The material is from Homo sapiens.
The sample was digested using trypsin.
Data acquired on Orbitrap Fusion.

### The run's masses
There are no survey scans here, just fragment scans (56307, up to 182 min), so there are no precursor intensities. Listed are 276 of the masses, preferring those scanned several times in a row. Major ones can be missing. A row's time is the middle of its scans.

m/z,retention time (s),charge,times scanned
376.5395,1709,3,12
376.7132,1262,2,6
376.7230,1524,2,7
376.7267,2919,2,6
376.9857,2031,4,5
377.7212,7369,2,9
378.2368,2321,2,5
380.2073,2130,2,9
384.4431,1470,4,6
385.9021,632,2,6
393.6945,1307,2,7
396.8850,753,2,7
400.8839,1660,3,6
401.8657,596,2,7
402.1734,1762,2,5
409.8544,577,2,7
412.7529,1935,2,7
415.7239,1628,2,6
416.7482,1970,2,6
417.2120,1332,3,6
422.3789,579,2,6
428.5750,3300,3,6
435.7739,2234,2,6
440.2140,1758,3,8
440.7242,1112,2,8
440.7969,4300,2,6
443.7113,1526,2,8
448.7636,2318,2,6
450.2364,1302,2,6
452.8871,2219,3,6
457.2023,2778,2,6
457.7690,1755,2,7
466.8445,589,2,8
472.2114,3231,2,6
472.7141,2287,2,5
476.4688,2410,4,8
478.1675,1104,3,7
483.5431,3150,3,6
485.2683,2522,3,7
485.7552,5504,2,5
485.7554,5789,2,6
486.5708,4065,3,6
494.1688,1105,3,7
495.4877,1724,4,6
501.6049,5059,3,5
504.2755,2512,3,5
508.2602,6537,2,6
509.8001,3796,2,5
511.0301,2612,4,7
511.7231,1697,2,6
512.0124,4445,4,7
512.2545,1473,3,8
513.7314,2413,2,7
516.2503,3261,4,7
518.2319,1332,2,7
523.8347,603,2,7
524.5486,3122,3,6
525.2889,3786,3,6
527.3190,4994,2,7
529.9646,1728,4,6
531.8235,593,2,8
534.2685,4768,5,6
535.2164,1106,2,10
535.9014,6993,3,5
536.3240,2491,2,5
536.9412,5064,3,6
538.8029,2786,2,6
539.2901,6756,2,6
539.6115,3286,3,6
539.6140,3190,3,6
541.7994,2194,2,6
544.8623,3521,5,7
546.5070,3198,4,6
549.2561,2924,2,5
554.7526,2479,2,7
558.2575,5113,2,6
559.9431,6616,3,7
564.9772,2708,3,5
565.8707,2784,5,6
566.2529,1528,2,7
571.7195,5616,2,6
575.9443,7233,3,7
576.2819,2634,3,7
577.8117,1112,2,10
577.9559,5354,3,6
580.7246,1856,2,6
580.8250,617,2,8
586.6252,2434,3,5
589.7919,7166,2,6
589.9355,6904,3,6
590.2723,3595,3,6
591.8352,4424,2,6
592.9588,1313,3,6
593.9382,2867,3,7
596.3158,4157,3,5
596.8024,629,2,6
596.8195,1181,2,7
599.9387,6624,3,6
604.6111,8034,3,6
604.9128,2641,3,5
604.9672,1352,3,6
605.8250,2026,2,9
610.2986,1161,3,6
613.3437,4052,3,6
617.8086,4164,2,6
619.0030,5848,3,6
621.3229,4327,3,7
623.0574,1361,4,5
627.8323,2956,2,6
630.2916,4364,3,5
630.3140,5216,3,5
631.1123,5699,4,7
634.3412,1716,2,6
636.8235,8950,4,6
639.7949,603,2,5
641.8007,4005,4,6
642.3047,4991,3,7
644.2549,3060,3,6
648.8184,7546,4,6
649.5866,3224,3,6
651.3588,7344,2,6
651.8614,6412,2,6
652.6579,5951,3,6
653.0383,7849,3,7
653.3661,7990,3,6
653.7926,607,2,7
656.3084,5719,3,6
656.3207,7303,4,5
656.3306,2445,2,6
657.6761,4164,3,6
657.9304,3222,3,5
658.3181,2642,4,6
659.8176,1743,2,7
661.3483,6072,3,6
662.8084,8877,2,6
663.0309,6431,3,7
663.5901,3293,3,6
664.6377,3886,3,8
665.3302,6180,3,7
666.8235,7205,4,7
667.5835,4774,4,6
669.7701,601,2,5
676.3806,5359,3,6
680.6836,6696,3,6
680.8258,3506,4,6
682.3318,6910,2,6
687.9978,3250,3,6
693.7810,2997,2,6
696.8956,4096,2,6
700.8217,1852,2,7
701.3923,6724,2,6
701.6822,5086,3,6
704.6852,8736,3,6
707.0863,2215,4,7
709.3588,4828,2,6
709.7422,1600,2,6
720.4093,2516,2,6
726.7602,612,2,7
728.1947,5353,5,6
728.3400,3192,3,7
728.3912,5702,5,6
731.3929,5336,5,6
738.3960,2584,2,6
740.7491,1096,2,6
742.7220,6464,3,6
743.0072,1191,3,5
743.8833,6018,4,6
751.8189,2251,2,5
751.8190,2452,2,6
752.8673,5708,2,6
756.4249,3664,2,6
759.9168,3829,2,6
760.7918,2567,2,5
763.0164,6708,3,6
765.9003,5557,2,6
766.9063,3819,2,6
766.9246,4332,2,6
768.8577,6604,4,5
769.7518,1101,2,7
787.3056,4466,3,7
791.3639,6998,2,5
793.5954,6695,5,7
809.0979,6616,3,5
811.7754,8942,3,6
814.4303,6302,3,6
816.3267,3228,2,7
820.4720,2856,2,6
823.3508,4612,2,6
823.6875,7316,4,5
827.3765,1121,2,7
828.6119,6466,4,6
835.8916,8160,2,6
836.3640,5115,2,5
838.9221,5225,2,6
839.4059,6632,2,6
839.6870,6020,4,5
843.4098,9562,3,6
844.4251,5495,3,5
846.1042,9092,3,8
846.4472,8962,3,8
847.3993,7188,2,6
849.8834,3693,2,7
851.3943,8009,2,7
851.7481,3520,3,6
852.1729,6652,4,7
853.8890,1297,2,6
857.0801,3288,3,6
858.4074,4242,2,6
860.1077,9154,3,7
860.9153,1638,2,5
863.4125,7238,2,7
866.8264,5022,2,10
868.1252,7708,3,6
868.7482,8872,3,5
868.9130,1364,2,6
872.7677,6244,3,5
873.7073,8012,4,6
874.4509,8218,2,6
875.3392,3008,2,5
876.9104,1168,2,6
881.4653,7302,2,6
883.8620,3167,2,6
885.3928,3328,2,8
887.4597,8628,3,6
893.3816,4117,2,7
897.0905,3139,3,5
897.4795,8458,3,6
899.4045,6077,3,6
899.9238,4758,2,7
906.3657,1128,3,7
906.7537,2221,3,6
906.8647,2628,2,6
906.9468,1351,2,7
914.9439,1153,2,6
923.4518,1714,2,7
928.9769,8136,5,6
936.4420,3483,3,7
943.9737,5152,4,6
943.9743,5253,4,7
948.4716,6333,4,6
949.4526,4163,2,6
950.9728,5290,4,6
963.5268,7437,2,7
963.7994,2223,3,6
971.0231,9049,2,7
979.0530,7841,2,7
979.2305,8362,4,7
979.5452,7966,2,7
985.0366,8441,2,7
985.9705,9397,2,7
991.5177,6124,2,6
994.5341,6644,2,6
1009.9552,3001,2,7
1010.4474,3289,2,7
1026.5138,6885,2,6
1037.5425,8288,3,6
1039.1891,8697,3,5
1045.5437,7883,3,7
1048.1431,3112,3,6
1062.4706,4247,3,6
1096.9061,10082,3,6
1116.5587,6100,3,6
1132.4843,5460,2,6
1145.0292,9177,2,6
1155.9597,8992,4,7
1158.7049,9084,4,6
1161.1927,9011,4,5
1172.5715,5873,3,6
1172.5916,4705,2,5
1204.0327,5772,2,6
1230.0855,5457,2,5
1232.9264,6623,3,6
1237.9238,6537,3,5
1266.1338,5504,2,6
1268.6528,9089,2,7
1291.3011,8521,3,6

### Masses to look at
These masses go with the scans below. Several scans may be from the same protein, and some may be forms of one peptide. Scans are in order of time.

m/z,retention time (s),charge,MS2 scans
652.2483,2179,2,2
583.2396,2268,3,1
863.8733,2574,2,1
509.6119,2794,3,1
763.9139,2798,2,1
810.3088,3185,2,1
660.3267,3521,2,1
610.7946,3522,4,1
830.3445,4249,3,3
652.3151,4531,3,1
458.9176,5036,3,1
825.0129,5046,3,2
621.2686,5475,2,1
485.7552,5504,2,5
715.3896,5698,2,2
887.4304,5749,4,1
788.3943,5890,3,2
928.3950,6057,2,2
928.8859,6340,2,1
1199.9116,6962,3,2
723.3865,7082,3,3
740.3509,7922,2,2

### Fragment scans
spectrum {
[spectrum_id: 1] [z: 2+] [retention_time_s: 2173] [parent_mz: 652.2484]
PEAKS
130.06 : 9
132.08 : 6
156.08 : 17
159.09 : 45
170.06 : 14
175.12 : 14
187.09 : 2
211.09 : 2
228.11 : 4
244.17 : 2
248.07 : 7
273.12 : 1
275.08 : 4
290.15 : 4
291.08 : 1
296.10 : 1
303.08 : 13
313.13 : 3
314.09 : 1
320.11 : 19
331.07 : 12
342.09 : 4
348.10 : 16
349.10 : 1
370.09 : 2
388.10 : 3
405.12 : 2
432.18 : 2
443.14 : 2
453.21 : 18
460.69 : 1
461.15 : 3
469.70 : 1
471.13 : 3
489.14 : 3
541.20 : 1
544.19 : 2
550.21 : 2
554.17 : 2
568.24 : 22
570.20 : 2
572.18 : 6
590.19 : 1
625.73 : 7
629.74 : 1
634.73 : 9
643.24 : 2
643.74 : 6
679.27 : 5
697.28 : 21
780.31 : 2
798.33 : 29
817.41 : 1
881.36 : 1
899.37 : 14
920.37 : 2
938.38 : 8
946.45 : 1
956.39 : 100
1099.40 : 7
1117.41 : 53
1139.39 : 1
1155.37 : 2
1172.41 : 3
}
Peptide candidates:
  WC(cm)GTTEDYDR - very high, 99%
Source protein: 72 kDa type IV collagenase (MMP2, P08253)
Matched peaks: imm. W 159.09, y1 175.12, y2-NH3 273.12, y2 290.15, a2 320.11, b2 348.10, b3 405.12, y3 453.21, y8-H2O++ 469.70, y9-H2O++ 550.21, y4 568.24, prec-H2O++ 643.24, prec-NH3++ 643.74, y5-H2O 679.27, y5 697.28, y6-H2O 780.31, y6 798.33, y7-H2O 881.36, y7 899.37, y8-H2O 938.38, y8 956.39, y9-H2O 1099.40, y9 1117.41

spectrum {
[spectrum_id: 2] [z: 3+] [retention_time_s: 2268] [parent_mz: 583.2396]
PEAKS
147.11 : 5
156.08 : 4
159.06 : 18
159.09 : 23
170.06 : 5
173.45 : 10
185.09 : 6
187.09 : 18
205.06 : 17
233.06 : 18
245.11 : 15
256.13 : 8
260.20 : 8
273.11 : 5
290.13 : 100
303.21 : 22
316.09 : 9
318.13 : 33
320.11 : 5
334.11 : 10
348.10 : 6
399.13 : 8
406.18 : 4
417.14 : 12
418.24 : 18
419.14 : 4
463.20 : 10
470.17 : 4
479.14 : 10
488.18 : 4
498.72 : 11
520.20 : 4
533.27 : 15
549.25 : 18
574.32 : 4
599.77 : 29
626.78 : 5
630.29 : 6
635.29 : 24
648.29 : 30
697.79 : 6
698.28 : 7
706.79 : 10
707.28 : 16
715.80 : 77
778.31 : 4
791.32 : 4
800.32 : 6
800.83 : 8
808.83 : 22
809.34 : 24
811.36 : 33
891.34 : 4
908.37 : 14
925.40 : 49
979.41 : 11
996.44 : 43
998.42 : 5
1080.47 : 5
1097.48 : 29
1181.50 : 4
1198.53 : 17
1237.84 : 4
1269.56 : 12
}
Peptide candidates:
  MWC(cm)ATTANYDDDRK - very high, 99%
Source protein: 72 kDa type IV collagenase (MMP2, P08253)
Matched peaks: y1 147.11, imm. W 159.09, int(C(cm)A-CO) 205.06, int(C(cm)A) 233.06, a2 290.13, y2 303.21, int(C(cm)AT-H2O) 316.09, b2 318.13, int(WC(cm)-CO) 320.11, int(C(cm)AT) 334.11, int(WC(cm)) 348.10, y6++ 406.18, y3 418.24, int(WC(cm)A) 419.14, y7++ 463.20, b3 479.14, y8++ 498.72, y4 533.27, y9++ 549.25, y10++ 599.77, y11-NH3++ 626.78, y5-H2O 630.29, y11++ 635.29, y5 648.29, y12-H2O++ 706.79, y12-NH3++ 707.28, y12++ 715.80, y13-NH3++ 800.32, y13-NH3++ 13C 800.83, y13++ 808.83, y13++ 13C 809.34, y6 811.36, y7-NH3 908.37, y7 925.40, y8-NH3 979.41, y8 996.44, y9 1097.48, y10-NH3 1181.50, y10 1198.53, y11 1269.56

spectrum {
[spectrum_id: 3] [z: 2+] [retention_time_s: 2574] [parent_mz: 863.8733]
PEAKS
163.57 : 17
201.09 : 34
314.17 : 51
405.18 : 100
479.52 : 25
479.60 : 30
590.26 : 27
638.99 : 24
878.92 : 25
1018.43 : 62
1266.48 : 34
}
Peptide candidates:
  EALFTM(ox)GGNAEGQPC(cm)K - high, 90%
Source protein: 72 kDa type IV collagenase (MMP2, P08253)
Matched peaks: b2 201.09, b3 314.17, y3 405.18, y5 590.26, y10 1018.43, y12 1266.48

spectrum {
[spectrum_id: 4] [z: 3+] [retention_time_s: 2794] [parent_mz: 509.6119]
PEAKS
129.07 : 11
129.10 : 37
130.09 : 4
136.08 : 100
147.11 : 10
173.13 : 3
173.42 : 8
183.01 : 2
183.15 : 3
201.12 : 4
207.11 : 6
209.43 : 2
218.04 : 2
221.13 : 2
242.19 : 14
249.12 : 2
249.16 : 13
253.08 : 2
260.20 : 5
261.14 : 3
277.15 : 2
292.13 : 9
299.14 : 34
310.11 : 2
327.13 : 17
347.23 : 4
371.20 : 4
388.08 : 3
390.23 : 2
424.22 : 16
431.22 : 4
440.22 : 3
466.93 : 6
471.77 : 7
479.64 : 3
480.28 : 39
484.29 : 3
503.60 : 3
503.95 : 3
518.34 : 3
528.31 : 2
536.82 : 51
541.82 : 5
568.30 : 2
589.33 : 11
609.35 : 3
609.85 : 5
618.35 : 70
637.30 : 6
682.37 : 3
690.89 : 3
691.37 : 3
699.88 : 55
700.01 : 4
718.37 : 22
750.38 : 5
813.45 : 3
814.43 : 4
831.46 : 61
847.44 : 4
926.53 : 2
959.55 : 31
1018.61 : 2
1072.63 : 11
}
Peptide candidates:
  GAYYLKLENQSLK - very high, 99%
Source protein: 72 kDa type IV collagenase (MMP2, P08253)
Matched peaks: b2 129.07, y1-H2O 129.10, y1-NH3 130.09, imm. Y 136.08, y1 147.11, int(SL-CO) 173.13, int(SL) 201.12, y2-H2O 242.19, y2 260.20, b3 292.13, int(YY-CO) 299.14, int(YY) 327.13, y3 347.23, int(YYL) 440.22, y11+++ 466.93, y8-NH3++ 471.77, y8++ 480.28, prec-H2O+++ 503.60, int(YLKL) 518.34, y9-NH3++ 528.31, y9++ 536.82, y5 589.33, y10-H2O++ 609.35, y10++ 618.35, y11-NH3++ 691.37, y11++ 699.88, y6 718.37, y7-NH3 814.43, y7 831.46, y8 959.55, y9 1072.63

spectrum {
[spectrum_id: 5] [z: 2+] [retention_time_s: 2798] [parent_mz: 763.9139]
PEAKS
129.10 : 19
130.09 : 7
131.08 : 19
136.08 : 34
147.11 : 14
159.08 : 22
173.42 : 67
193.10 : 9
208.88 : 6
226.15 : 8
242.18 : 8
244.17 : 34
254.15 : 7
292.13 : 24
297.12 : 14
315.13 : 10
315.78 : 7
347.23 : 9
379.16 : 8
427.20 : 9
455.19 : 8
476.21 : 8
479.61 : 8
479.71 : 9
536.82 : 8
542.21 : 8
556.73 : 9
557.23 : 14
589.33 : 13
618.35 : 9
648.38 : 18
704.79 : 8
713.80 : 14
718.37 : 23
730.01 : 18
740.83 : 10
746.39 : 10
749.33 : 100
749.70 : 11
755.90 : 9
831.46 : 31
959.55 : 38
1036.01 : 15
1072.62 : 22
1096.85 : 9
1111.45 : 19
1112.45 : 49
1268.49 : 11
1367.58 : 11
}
The same neutral mass as scan 4, at another charge and at about the same time. Recurring here: that scan's y3, y5, y6, y7, y8, y9, y9++ and y10++.
Peptide candidates:
  GAYYLKLENQSLK - very high, 99%
Source protein: 72 kDa type IV collagenase (MMP2, P08253)
Matched peaks: y1-H2O 129.10, y1-NH3 130.09, imm. Y 136.08, y1 147.11, y2-H2O 242.18, b3 292.13, y3 347.23, a4 427.20, b4 455.19, y9++ 536.82, y5 589.33, y10++ 618.35, y6 718.37, y7 831.46, y8 959.55, y9 1072.62

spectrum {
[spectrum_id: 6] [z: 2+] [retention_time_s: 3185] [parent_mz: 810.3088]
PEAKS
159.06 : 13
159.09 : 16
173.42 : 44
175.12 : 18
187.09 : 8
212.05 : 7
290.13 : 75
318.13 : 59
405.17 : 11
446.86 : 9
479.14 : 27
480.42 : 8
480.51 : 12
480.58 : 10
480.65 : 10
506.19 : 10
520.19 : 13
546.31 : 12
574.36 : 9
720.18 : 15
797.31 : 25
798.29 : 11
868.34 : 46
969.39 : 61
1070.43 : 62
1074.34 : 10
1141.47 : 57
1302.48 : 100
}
Relative to scan 2, this peptide measures about 128.09 Da lighter. The peaks in common include that scan's b2 and b3. Shifted by that mass: that scan's y2 to 175.12 (y1 here), y4 to 405.17 (y3 here), y5 to 520.19 (y4 here), y7 to 797.31 (y6 here), y8 to 868.34 (y7 here).
Peptide candidates:
  MWC(cm)ATTANYDDDR - very high, 99%
Source protein: 72 kDa type IV collagenase (MMP2, P08253)
Matched peaks: imm. W 159.09, y1 175.12, a2 290.13, b2 318.13, y3 405.17, b3 479.14, y4 520.19, y6 797.31, y7 868.34, y8 969.39, y9 1070.43, y10 1141.47, y11 1302.48

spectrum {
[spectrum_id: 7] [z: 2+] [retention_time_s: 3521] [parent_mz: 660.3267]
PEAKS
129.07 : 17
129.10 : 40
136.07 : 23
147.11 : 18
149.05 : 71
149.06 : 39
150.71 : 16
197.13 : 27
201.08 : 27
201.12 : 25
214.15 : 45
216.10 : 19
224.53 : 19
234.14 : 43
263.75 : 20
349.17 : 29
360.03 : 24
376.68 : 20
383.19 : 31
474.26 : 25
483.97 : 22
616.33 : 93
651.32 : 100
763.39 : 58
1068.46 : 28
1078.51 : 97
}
Peptide candidates:
  QIAEDFPGIDSK - very high, 99%
Source protein: Stromelysin-1 (MMP3, P08254)
Matched peaks: y1-H2O 129.10, y1 147.11, int(AE) 201.08, a2 214.15, y2 234.14, y3 349.17, int(PGID) 383.19, y6 616.33, prec-H2O++ 651.32, y7 763.39, y10 1078.51

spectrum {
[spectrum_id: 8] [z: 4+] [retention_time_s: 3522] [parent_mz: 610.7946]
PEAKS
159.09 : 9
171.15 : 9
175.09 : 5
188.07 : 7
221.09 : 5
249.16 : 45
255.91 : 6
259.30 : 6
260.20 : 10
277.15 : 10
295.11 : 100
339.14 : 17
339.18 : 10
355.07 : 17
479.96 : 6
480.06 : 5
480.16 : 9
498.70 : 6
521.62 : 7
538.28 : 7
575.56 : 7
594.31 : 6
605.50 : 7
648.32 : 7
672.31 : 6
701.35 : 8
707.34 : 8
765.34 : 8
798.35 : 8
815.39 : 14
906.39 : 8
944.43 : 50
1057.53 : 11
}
Peptide candidates:
  GEDTSM(ox)NLVQKYLENYYDLK selected as M+1 - high, 85%
  anything else - very low, 15%
Source protein: Stromelysin-1 (MMP3, P08254)
Matched peaks: y2 260.20, y4 538.28, y5 701.35, y6-NH3 798.35, y6 815.39, y7 944.43, y8 1057.53

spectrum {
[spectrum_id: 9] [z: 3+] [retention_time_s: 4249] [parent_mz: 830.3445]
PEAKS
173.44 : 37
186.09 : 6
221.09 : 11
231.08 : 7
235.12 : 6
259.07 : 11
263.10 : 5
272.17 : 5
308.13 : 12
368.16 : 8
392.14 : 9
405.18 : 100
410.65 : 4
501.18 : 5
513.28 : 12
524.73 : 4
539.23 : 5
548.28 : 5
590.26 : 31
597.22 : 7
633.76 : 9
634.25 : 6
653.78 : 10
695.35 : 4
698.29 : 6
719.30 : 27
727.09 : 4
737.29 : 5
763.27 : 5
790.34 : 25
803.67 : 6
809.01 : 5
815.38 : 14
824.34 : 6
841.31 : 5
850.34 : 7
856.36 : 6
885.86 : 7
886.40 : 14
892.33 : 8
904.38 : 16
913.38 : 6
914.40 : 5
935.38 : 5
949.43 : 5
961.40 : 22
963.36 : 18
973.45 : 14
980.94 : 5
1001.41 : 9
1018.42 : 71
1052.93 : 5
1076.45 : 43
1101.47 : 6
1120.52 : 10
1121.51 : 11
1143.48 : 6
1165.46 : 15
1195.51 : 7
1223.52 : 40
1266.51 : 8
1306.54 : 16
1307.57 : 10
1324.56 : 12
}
Compared with scan 3, the neutral mass is about 762.28 Da heavier. Shared peaks include that scan's y3, y5, y10 and y12. Moved by the same mass: scan 3's b2 to 963.36 (b8 here), b3 to 1076.45 (b9 here).
Peptide candidates:
  YGFC(cm)PHEALFTM(ox)GGNAEGQPC(cm)K - very high, 99%
Source protein: 72 kDa type IV collagenase (MMP2, P08253)
Matched peaks: int(NA) 186.09, b2 221.09, int(C(cm)P-CO) 231.08, int(PH) 235.12, int(C(cm)P) 259.07, y2 308.13, b3 368.16, y3 405.18, int(PHEAL) 548.28, y5 590.26, y12++ 633.76, b11-H2O++ 653.78, int(PHEALF) 695.35, y13-H2O++ 698.29, y6 719.30, y7 790.34, prec-CH4SO+++ 809.01, prec-H2O+++ 824.34, b15++ 850.34, b16++ 885.86, b7 892.33, y8 904.38, y9 961.40, b8 963.36, y10 1018.42, y19-NH3++ 1052.93, b9 1076.45, y11 1165.46, b10 1223.52, y12 1266.51, b11-H2O 1306.54, b11 1324.56

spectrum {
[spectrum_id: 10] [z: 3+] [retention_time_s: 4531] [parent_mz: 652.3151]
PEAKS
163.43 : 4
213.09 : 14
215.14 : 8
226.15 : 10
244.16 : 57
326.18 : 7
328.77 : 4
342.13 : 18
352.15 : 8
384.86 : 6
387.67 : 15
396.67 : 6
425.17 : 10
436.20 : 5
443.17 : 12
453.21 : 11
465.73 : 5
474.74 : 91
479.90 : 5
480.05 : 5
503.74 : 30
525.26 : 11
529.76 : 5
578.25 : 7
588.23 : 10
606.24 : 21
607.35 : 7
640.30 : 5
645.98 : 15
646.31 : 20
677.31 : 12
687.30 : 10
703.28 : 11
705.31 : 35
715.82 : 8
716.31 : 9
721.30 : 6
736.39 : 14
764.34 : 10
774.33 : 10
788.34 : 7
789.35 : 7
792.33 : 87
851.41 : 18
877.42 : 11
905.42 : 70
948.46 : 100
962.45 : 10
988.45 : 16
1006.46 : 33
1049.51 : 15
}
Peptide candidates: unidentified

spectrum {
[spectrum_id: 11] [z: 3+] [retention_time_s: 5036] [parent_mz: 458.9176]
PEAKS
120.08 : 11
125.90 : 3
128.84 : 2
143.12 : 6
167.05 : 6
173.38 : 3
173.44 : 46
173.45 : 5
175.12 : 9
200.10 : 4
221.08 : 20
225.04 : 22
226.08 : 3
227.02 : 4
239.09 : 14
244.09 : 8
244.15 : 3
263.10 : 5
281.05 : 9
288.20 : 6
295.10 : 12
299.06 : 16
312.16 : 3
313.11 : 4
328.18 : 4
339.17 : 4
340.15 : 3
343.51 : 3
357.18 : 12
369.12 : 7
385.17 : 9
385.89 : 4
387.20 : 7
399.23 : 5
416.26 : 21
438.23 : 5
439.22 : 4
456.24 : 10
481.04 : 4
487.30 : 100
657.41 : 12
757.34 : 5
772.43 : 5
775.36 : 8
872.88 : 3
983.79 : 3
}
Peptide candidates:
  QDIVFDGIAQIR - very high, 99%
Source protein: 72 kDa type IV collagenase (MMP2, P08253)
Matched peaks: imm. F 120.08, y1 175.12, int(AQ) 200.10, b2-H2O 226.08, b2 244.09, y4++ 244.15, int(FD) 263.10, y2 288.20, b3-H2O 339.17, b3-NH3 340.15, b3 357.18, y3-NH3 399.23, y3 416.26, b4-H2O 438.23, b4-NH3 439.22, b4 456.24, y4 487.30, y6 657.41, b7-H2O 757.34, y7 772.43, b7 775.36

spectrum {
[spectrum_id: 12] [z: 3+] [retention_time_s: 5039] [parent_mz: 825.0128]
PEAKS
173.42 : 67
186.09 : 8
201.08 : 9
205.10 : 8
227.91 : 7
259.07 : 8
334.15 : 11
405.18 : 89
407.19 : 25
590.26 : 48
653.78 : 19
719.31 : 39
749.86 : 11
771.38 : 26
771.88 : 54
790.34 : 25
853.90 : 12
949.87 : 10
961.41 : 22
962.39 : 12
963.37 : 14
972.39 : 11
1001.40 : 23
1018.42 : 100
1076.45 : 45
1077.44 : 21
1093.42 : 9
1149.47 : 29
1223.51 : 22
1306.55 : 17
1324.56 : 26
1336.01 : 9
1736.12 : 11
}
Compared with scan 9, the neutral mass is about 16.00 Da lighter. Shared peaks include scan 9's b10, b11, y3, y5, y6, y7, y9 and y10. Moved by the same mass: that scan's y11 to 1149.47.
Peptide candidates:
  YGFC(cm)PHEALFTMGGNAEGQPC(cm)K - high, 90%
Source protein: 72 kDa type IV collagenase (MMP2, P08253)
Matched peaks: int(NA) 186.09, int(EA) 201.08, int(GF) 205.10, int(C(cm)P) 259.07, y3 405.18, y5 590.26, b11-H2O++ 653.78, y6 719.31, y7 790.34, y9 961.41, b18-NH3++ 962.39, b8 963.37, y10-NH3 1001.40, y10 1018.42, b9 1076.45, y11 1149.47, b10 1223.51, b11-H2O 1306.55, b11 1324.56

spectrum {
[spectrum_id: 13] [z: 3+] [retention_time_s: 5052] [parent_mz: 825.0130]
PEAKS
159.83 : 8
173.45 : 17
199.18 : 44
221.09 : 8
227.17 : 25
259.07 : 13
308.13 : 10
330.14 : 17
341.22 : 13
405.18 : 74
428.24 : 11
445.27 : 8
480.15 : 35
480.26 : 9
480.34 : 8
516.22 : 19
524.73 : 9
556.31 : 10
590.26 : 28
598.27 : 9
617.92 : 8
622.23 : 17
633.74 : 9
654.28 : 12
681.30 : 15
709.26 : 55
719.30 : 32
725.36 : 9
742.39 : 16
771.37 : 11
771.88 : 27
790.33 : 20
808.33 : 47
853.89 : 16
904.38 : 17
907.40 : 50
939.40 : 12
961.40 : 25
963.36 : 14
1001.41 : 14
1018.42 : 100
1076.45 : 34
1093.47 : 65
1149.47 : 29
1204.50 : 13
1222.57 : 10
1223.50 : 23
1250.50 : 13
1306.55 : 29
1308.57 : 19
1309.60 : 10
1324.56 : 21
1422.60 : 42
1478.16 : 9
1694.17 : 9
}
The same precursor as scan 12 and at about the same time. Recurring here: scan 12's b11, y3, y5, y6, y7, y9, y10 and y11.
Peptide candidates:
  YGFC(cm)PHEALFTMGGNAEGQPC(cm)K - very high, 99%
Source protein: 72 kDa type IV collagenase (MMP2, P08253)
Matched peaks: b2 221.09, int(C(cm)P) 259.07, y2 308.13, y3 405.18, y4-NH3 516.22, y5 590.26, y6 719.30, y7 790.33, y8 904.38, y9 961.40, b8 963.36, y10-NH3 1001.41, y10 1018.42, b9 1076.45, y11 1149.47, b10 1223.50, y12 1250.50, b11-H2O 1306.55, b11 1324.56

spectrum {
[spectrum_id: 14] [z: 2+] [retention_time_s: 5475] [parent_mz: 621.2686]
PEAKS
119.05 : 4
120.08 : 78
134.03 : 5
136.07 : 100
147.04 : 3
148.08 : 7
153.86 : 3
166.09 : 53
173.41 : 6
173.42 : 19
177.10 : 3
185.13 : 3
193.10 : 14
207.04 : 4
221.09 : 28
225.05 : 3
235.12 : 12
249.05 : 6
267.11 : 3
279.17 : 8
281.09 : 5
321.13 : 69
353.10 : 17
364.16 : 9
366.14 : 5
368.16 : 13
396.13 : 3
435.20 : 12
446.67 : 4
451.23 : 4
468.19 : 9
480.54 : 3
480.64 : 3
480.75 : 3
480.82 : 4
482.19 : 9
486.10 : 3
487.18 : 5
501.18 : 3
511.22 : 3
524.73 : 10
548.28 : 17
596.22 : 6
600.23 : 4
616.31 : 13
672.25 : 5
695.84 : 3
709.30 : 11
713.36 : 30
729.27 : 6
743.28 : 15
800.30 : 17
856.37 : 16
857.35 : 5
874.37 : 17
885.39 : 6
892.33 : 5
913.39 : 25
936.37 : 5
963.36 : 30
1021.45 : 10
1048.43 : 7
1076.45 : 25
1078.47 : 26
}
Relative to scan 13, the neutral mass is about 1231.49 Da lighter. Shared peaks include scan 13's b2, b8 and b9.
Peptide candidates:
  YGFC(cm)PHEALF - very high, 99%
Source protein: 72 kDa type IV collagenase (MMP2, P08253)
Matched peaks: imm. F 120.08, imm. Y 136.07, y1-H2O 148.08, y1 166.09, int(AL) 185.13, a2 193.10, b2 221.09, int(PH) 235.12, int(HE) 267.11, y2 279.17, int(PHE) 364.16, b3 368.16, int(C(cm)PH) 396.13, int(PHEA) 435.20, b7++ 446.67, int(HEAL) 451.23, b8++ 482.19, y8++ 511.22, int(PHEAL) 548.28, y5 616.31, y6 713.36, y7-H2O 856.37, y7 874.37, b7 892.33, b8 963.36, y8 1021.45, b9 1076.45, y9 1078.47

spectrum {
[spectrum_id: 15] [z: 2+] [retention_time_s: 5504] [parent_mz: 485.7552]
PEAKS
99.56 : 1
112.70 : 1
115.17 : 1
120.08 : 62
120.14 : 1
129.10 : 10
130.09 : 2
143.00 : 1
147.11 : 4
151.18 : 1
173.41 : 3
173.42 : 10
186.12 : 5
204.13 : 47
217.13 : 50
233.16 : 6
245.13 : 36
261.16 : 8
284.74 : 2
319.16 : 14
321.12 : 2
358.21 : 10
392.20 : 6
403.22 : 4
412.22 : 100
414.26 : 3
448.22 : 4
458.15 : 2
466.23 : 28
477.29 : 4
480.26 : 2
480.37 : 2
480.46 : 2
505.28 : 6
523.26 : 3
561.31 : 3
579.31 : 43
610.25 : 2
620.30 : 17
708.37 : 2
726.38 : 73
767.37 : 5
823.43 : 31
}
Peptide candidates:
  FPFLFN(deam)GK - very high, 99%
Source protein: 72 kDa type IV collagenase (MMP2, P08253) (or a close relative)
Matched peaks: imm. F 120.08, y1-H2O 129.10, y1-NH3 130.09, y1 147.11, y2-H2O 186.12, y2 204.13, a2 217.13, int(FL-CO) 233.16, b2 245.13, int(FL) 261.16, y3 319.16, int(PFL) 358.21, b3 392.20, y7++ 412.22, y4-H2O 448.22, y4 466.23, a4 477.29, b4 505.28, int(FLFN(deam)) 523.26, y5 579.31, int(PFLFN(deam)) 620.30, y6 726.38, b6 767.37, y7 823.43

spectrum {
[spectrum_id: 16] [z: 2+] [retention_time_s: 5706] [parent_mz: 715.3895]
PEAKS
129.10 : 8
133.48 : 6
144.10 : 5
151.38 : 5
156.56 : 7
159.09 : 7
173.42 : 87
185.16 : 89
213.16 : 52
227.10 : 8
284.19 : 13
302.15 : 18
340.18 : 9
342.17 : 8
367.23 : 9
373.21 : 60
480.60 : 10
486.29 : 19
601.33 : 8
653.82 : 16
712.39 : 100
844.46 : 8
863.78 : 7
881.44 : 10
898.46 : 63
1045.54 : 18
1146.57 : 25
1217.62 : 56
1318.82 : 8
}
Peptide candidates:
  LVATFWPELPEK - very high, 99%
Source protein: 72 kDa type IV collagenase (MMP2, P08253)
Matched peaks: y1-H2O 129.10, imm. W 159.09, a2 185.16, b2 213.16, int(PE) 227.10, b3 284.19, int(PEL) 340.18, b4-H2O 367.23, y3 373.21, y4 486.29, y6 712.39, y7-NH3 881.44, y7 898.46, y8 1045.54, y9 1146.57, y10 1217.62

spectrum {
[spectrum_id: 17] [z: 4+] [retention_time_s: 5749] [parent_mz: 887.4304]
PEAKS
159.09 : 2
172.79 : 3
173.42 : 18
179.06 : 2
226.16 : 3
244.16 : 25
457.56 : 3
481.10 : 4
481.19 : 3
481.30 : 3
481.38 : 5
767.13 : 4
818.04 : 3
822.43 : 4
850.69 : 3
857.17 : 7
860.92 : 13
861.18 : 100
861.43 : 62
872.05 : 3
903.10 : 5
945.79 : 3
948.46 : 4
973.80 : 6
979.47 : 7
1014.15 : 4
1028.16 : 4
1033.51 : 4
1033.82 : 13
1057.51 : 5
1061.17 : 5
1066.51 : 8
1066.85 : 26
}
Peptide candidates: no peptide assigned

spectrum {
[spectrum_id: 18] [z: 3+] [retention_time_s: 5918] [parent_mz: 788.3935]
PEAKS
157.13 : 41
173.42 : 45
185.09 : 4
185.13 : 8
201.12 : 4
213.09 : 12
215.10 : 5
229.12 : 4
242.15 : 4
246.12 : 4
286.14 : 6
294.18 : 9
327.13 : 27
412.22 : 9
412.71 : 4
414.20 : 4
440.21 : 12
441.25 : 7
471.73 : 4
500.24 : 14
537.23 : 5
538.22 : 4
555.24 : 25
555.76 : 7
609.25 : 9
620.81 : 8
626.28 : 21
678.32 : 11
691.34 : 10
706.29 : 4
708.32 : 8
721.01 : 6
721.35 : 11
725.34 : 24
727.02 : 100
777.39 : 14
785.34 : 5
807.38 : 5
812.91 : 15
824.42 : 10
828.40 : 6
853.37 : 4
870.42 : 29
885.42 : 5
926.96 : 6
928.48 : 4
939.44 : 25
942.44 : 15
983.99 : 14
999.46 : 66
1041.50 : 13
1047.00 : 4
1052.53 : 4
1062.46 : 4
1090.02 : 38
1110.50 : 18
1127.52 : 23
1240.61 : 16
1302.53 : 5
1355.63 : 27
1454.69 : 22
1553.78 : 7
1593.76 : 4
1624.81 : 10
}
Peptide candidates:
  AIPDNLDAVVDLQGGGHSYFFK - very high, 99%
Source protein: 72 kDa type IV collagenase (MMP2, P08253)
Matched peaks: a2 157.13, int(PD-CO) 185.09, b2 185.13, int(LD-CO) 201.12, int(PD) 213.09, int(VD) 215.10, int(LD) 229.12, int(LQ) 242.15, int(DAV) 286.14, y2 294.18, int(PDN) 327.13, int(IPDN) 440.21, y3 441.25, y8++ 471.73, y9++ 500.24, int(PDNLD) 555.24, y10-NH3++ 555.76, y11++ 620.81, int(PDNLDA) 626.28, y12++ 678.32, y5 691.34, b7-H2O 721.35, y20+++ 727.02, y14++ 777.39, y15++ 812.91, y6 828.40, y16++ 870.42, y7 885.42, y17++ 926.96, y8 942.44, y18++ 983.99, y9 999.46, y19++ 1041.50, y20++ 1090.02, y10-NH3 1110.50, y10 1127.52, y11 1240.61, y12 1355.63, y13 1454.69, y14 1553.78, y15 1624.81

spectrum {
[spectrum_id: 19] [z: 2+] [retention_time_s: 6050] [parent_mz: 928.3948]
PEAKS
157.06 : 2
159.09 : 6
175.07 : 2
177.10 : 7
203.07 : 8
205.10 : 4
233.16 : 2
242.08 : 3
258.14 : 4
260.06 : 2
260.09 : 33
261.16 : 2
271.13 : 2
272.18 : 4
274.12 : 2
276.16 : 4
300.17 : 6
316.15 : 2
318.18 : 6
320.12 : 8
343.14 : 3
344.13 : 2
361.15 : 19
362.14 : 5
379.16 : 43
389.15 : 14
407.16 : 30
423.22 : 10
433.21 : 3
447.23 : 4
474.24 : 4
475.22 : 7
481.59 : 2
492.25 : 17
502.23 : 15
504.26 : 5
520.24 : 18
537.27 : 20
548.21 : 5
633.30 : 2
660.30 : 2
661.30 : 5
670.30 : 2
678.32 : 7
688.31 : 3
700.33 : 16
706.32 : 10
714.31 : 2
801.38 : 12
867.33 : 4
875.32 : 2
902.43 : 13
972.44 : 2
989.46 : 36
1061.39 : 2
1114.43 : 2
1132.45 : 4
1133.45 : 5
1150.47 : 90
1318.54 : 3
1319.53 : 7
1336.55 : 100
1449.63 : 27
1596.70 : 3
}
Peptide candidates:
  SDGFLWC(cm)STTYNFEK - very high, 99%
Source protein: 72 kDa type IV collagenase (MMP2, P08253)
Matched peaks: imm. W 159.09, a2 175.07, int(GF-CO) 177.10, b2 203.07, int(GF) 205.10, int(FL-CO) 233.16, b3-H2O 242.08, y2-H2O 258.14, b3 260.09, int(FL) 261.16, int(LW-CO) 272.18, y2 276.16, int(LW) 300.17, int(GFL) 318.18, int(DGF) 320.12, a4 379.16, b4-H2O 389.15, b4 407.16, y3 423.22, int(DGFL) 433.21, a5 492.25, b5-H2O 502.23, int(GFLW) 504.26, b5 520.24, y4 537.27, int(LWC(cm)S) 548.21, a6 678.32, b6-H2O 688.31, y5 700.33, b6 706.32, y6 801.38, b7 867.33, y7 902.43, y8 989.46, y9-H2O 1132.45, y9-H2O 13C 1133.45, y9 1150.47, y10-H2O 1318.54, b11 1319.53, y10 1336.55, y11 1449.63, y12 1596.70

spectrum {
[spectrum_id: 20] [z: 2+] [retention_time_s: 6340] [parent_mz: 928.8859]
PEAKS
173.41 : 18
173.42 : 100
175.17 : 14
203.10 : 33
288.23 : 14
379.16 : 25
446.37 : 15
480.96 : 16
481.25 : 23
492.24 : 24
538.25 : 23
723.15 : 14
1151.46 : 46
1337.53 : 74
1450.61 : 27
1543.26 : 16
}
Against scan 19, this peptide measures about 0.98 Da heavier. Shifted by that mass: scan 19's y4 to 538.25, y9 to 1151.46, y10 to 1337.53, y11 to 1450.61.
Peptide candidates:
  SDGFLWC(cm)STTYN(deam)FEK - high, 85%
  anything else - very low, 15%
Source protein: 72 kDa type IV collagenase (MMP2, P08253)
Matched peaks: y4 538.25, y9 1151.46, y10 1337.53, y11 1450.61

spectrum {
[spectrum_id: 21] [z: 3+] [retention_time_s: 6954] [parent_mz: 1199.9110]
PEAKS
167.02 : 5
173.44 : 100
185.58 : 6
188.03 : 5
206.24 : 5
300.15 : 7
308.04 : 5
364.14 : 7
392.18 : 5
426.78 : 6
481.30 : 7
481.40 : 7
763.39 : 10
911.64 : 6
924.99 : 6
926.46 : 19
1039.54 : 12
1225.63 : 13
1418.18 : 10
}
Peptide candidates:
  IDAVYEAPQEEKAVFFAGNEYWIYSASTLER selected as M+1 - low, 60%
  anything else - low, 40%
Source protein: 72 kDa type IV collagenase (MMP2, P08253), if the peptide is right
Matched peaks: b3 300.15, int(VYE) 392.18, y7 763.39, y8 926.46, y9 1039.54, y10 1225.63, y24++ 1418.18

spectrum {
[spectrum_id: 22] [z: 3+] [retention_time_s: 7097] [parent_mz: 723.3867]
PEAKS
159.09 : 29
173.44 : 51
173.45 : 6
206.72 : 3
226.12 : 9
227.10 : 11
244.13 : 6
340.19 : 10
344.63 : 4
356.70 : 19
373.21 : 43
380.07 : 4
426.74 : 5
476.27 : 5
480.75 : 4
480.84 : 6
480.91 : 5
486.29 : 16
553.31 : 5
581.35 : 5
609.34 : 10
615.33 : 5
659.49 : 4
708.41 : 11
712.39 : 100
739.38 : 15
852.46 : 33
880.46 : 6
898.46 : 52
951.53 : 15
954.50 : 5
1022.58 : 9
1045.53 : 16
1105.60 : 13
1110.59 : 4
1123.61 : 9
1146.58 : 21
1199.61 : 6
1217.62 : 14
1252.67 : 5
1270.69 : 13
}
Against scan 16, this peptide measures about 738.37 Da heavier. The peaks in common include that scan's y3, y4, y6, y7, y8, y9 and y10. Shifted by that mass: scan 16's b2 to 951.53 (b9 here), b3 to 1022.58 (b10 here).
Peptide candidates:
  DKPMGPLLVATFWPELPEK - very high, 99%
Source protein: 72 kDa type IV collagenase (MMP2, P08253)
Matched peaks: imm. W 159.09, b2-H2O 226.12, b2-NH3 227.10, b2 244.13, int(PEL) 340.19, y6++ 356.70, y3 373.21, b8++ 426.74, b9++ 476.27, y4 486.29, b11-H2O++ 553.31, int(PMGPLL) 609.34, y5 615.33, y6 712.39, b7 739.38, b8 852.46, y7-H2O 880.46, y7 898.46, b9 951.53, y17-NH3++ 954.50, b10 1022.58, y8 1045.53, b11-H2O 1105.60, b11 1123.61, y9 1146.58, y10-H2O 1199.61, y10 1217.62, b12-H2O 1252.67, b12 1270.69

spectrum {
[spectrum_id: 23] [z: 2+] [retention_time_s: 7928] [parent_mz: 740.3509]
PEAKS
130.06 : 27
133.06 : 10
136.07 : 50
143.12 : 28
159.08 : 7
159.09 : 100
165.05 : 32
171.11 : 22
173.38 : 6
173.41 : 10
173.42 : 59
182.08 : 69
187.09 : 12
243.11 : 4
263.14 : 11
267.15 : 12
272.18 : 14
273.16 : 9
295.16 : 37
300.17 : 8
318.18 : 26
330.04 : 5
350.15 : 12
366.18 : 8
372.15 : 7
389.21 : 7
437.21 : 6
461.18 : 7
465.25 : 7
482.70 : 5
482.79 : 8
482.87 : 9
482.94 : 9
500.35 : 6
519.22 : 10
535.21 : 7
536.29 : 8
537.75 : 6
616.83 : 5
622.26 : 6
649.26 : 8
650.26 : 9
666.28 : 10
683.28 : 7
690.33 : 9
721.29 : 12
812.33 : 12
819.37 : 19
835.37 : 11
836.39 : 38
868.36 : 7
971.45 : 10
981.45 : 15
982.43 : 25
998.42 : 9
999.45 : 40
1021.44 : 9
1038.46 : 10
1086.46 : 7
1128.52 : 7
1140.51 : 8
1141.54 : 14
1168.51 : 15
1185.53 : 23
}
Peptide candidates:
  AVFFAGNEYWIY - very high, 99%
Source protein: 72 kDa type IV collagenase (MMP2, P08253)
Matched peaks: imm. Y 136.07, a2 143.12, imm. W 159.09, b2 171.11, y1 182.08, y2 295.16, b3-H2O 300.17, b3 318.18, int(YW) 350.15, int(FFA) 366.18, int(AGNE) 372.15, b4 465.25, b5 536.29, b8-NH3 819.37, b8 836.39, a9 971.45, b9-H2O 981.45, b9-NH3 982.43, y8-NH3 998.42, b9 999.45, b10-NH3 1168.51, b10 1185.53

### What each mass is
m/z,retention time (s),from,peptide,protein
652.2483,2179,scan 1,WC(cm)GTTEDYDR,MMP2
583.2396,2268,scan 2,MWC(cm)ATTANYDDDRK,MMP2
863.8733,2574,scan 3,EALFTM(ox)GGNAEGQPC(cm)K,MMP2
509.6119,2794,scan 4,GAYYLKLENQSLK,MMP2
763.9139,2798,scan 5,GAYYLKLENQSLK,MMP2
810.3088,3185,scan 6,MWC(cm)ATTANYDDDR,MMP2
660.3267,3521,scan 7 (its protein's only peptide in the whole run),QIAEDFPGIDSK,MMP3 (rests on one peptide)
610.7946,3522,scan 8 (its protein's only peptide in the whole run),GEDTSM(ox)NLVQKYLENYYDLK selected as M+1,MMP3 (rests on one peptide)
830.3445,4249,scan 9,YGFC(cm)PHEALFTM(ox)GGNAEGQPC(cm)K,MMP2
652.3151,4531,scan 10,unknown,-
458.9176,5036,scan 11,QDIVFDGIAQIR,MMP2
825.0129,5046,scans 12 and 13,YGFC(cm)PHEALFTMGGNAEGQPC(cm)K,MMP2
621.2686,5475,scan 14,YGFC(cm)PHEALF,MMP2
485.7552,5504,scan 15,FPFLFN(deam)GK,MMP2 (or a close relative)
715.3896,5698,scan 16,LVATFWPELPEK,MMP2
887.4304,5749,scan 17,unknown,-
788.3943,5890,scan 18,AIPDNLDAVVDLQGGGHSYFFK,MMP2
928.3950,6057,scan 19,SDGFLWC(cm)STTYNFEK,MMP2
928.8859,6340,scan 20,SDGFLWC(cm)STTYN(deam)FEK,MMP2
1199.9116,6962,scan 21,IDAVYEAPQEEKAVFFAGNEYWIYSASTLER selected as M+1 (uncertain),"MMP2, if the peptide is right"
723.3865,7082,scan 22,DKPMGPLLVATFWPELPEK,MMP2
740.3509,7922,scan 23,AVFFAGNEYWIY,MMP2

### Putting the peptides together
- Scans 1, 2, 3, 4, 5, 6, 9, 11, 12, 13, 14, 15, 16, 18, 19, 20, 22 and 23: 14 peptides of 72 kDa type IV collagenase (MMP2, P08253). These scans cover residues 235-242, 253-267, 271-292, 316-325, 373-386, 471-482, 501-519, 532-543 and 612-646 of its 660 residues. 1 of the peptides could also come from a close relative. Scan 21 may belong here too.
- Scans 7 and 8: 2 peptides of Stromelysin-1 (MMP3, P08254). These scans cover residues 26-45 and 425-436 of its 477 residues.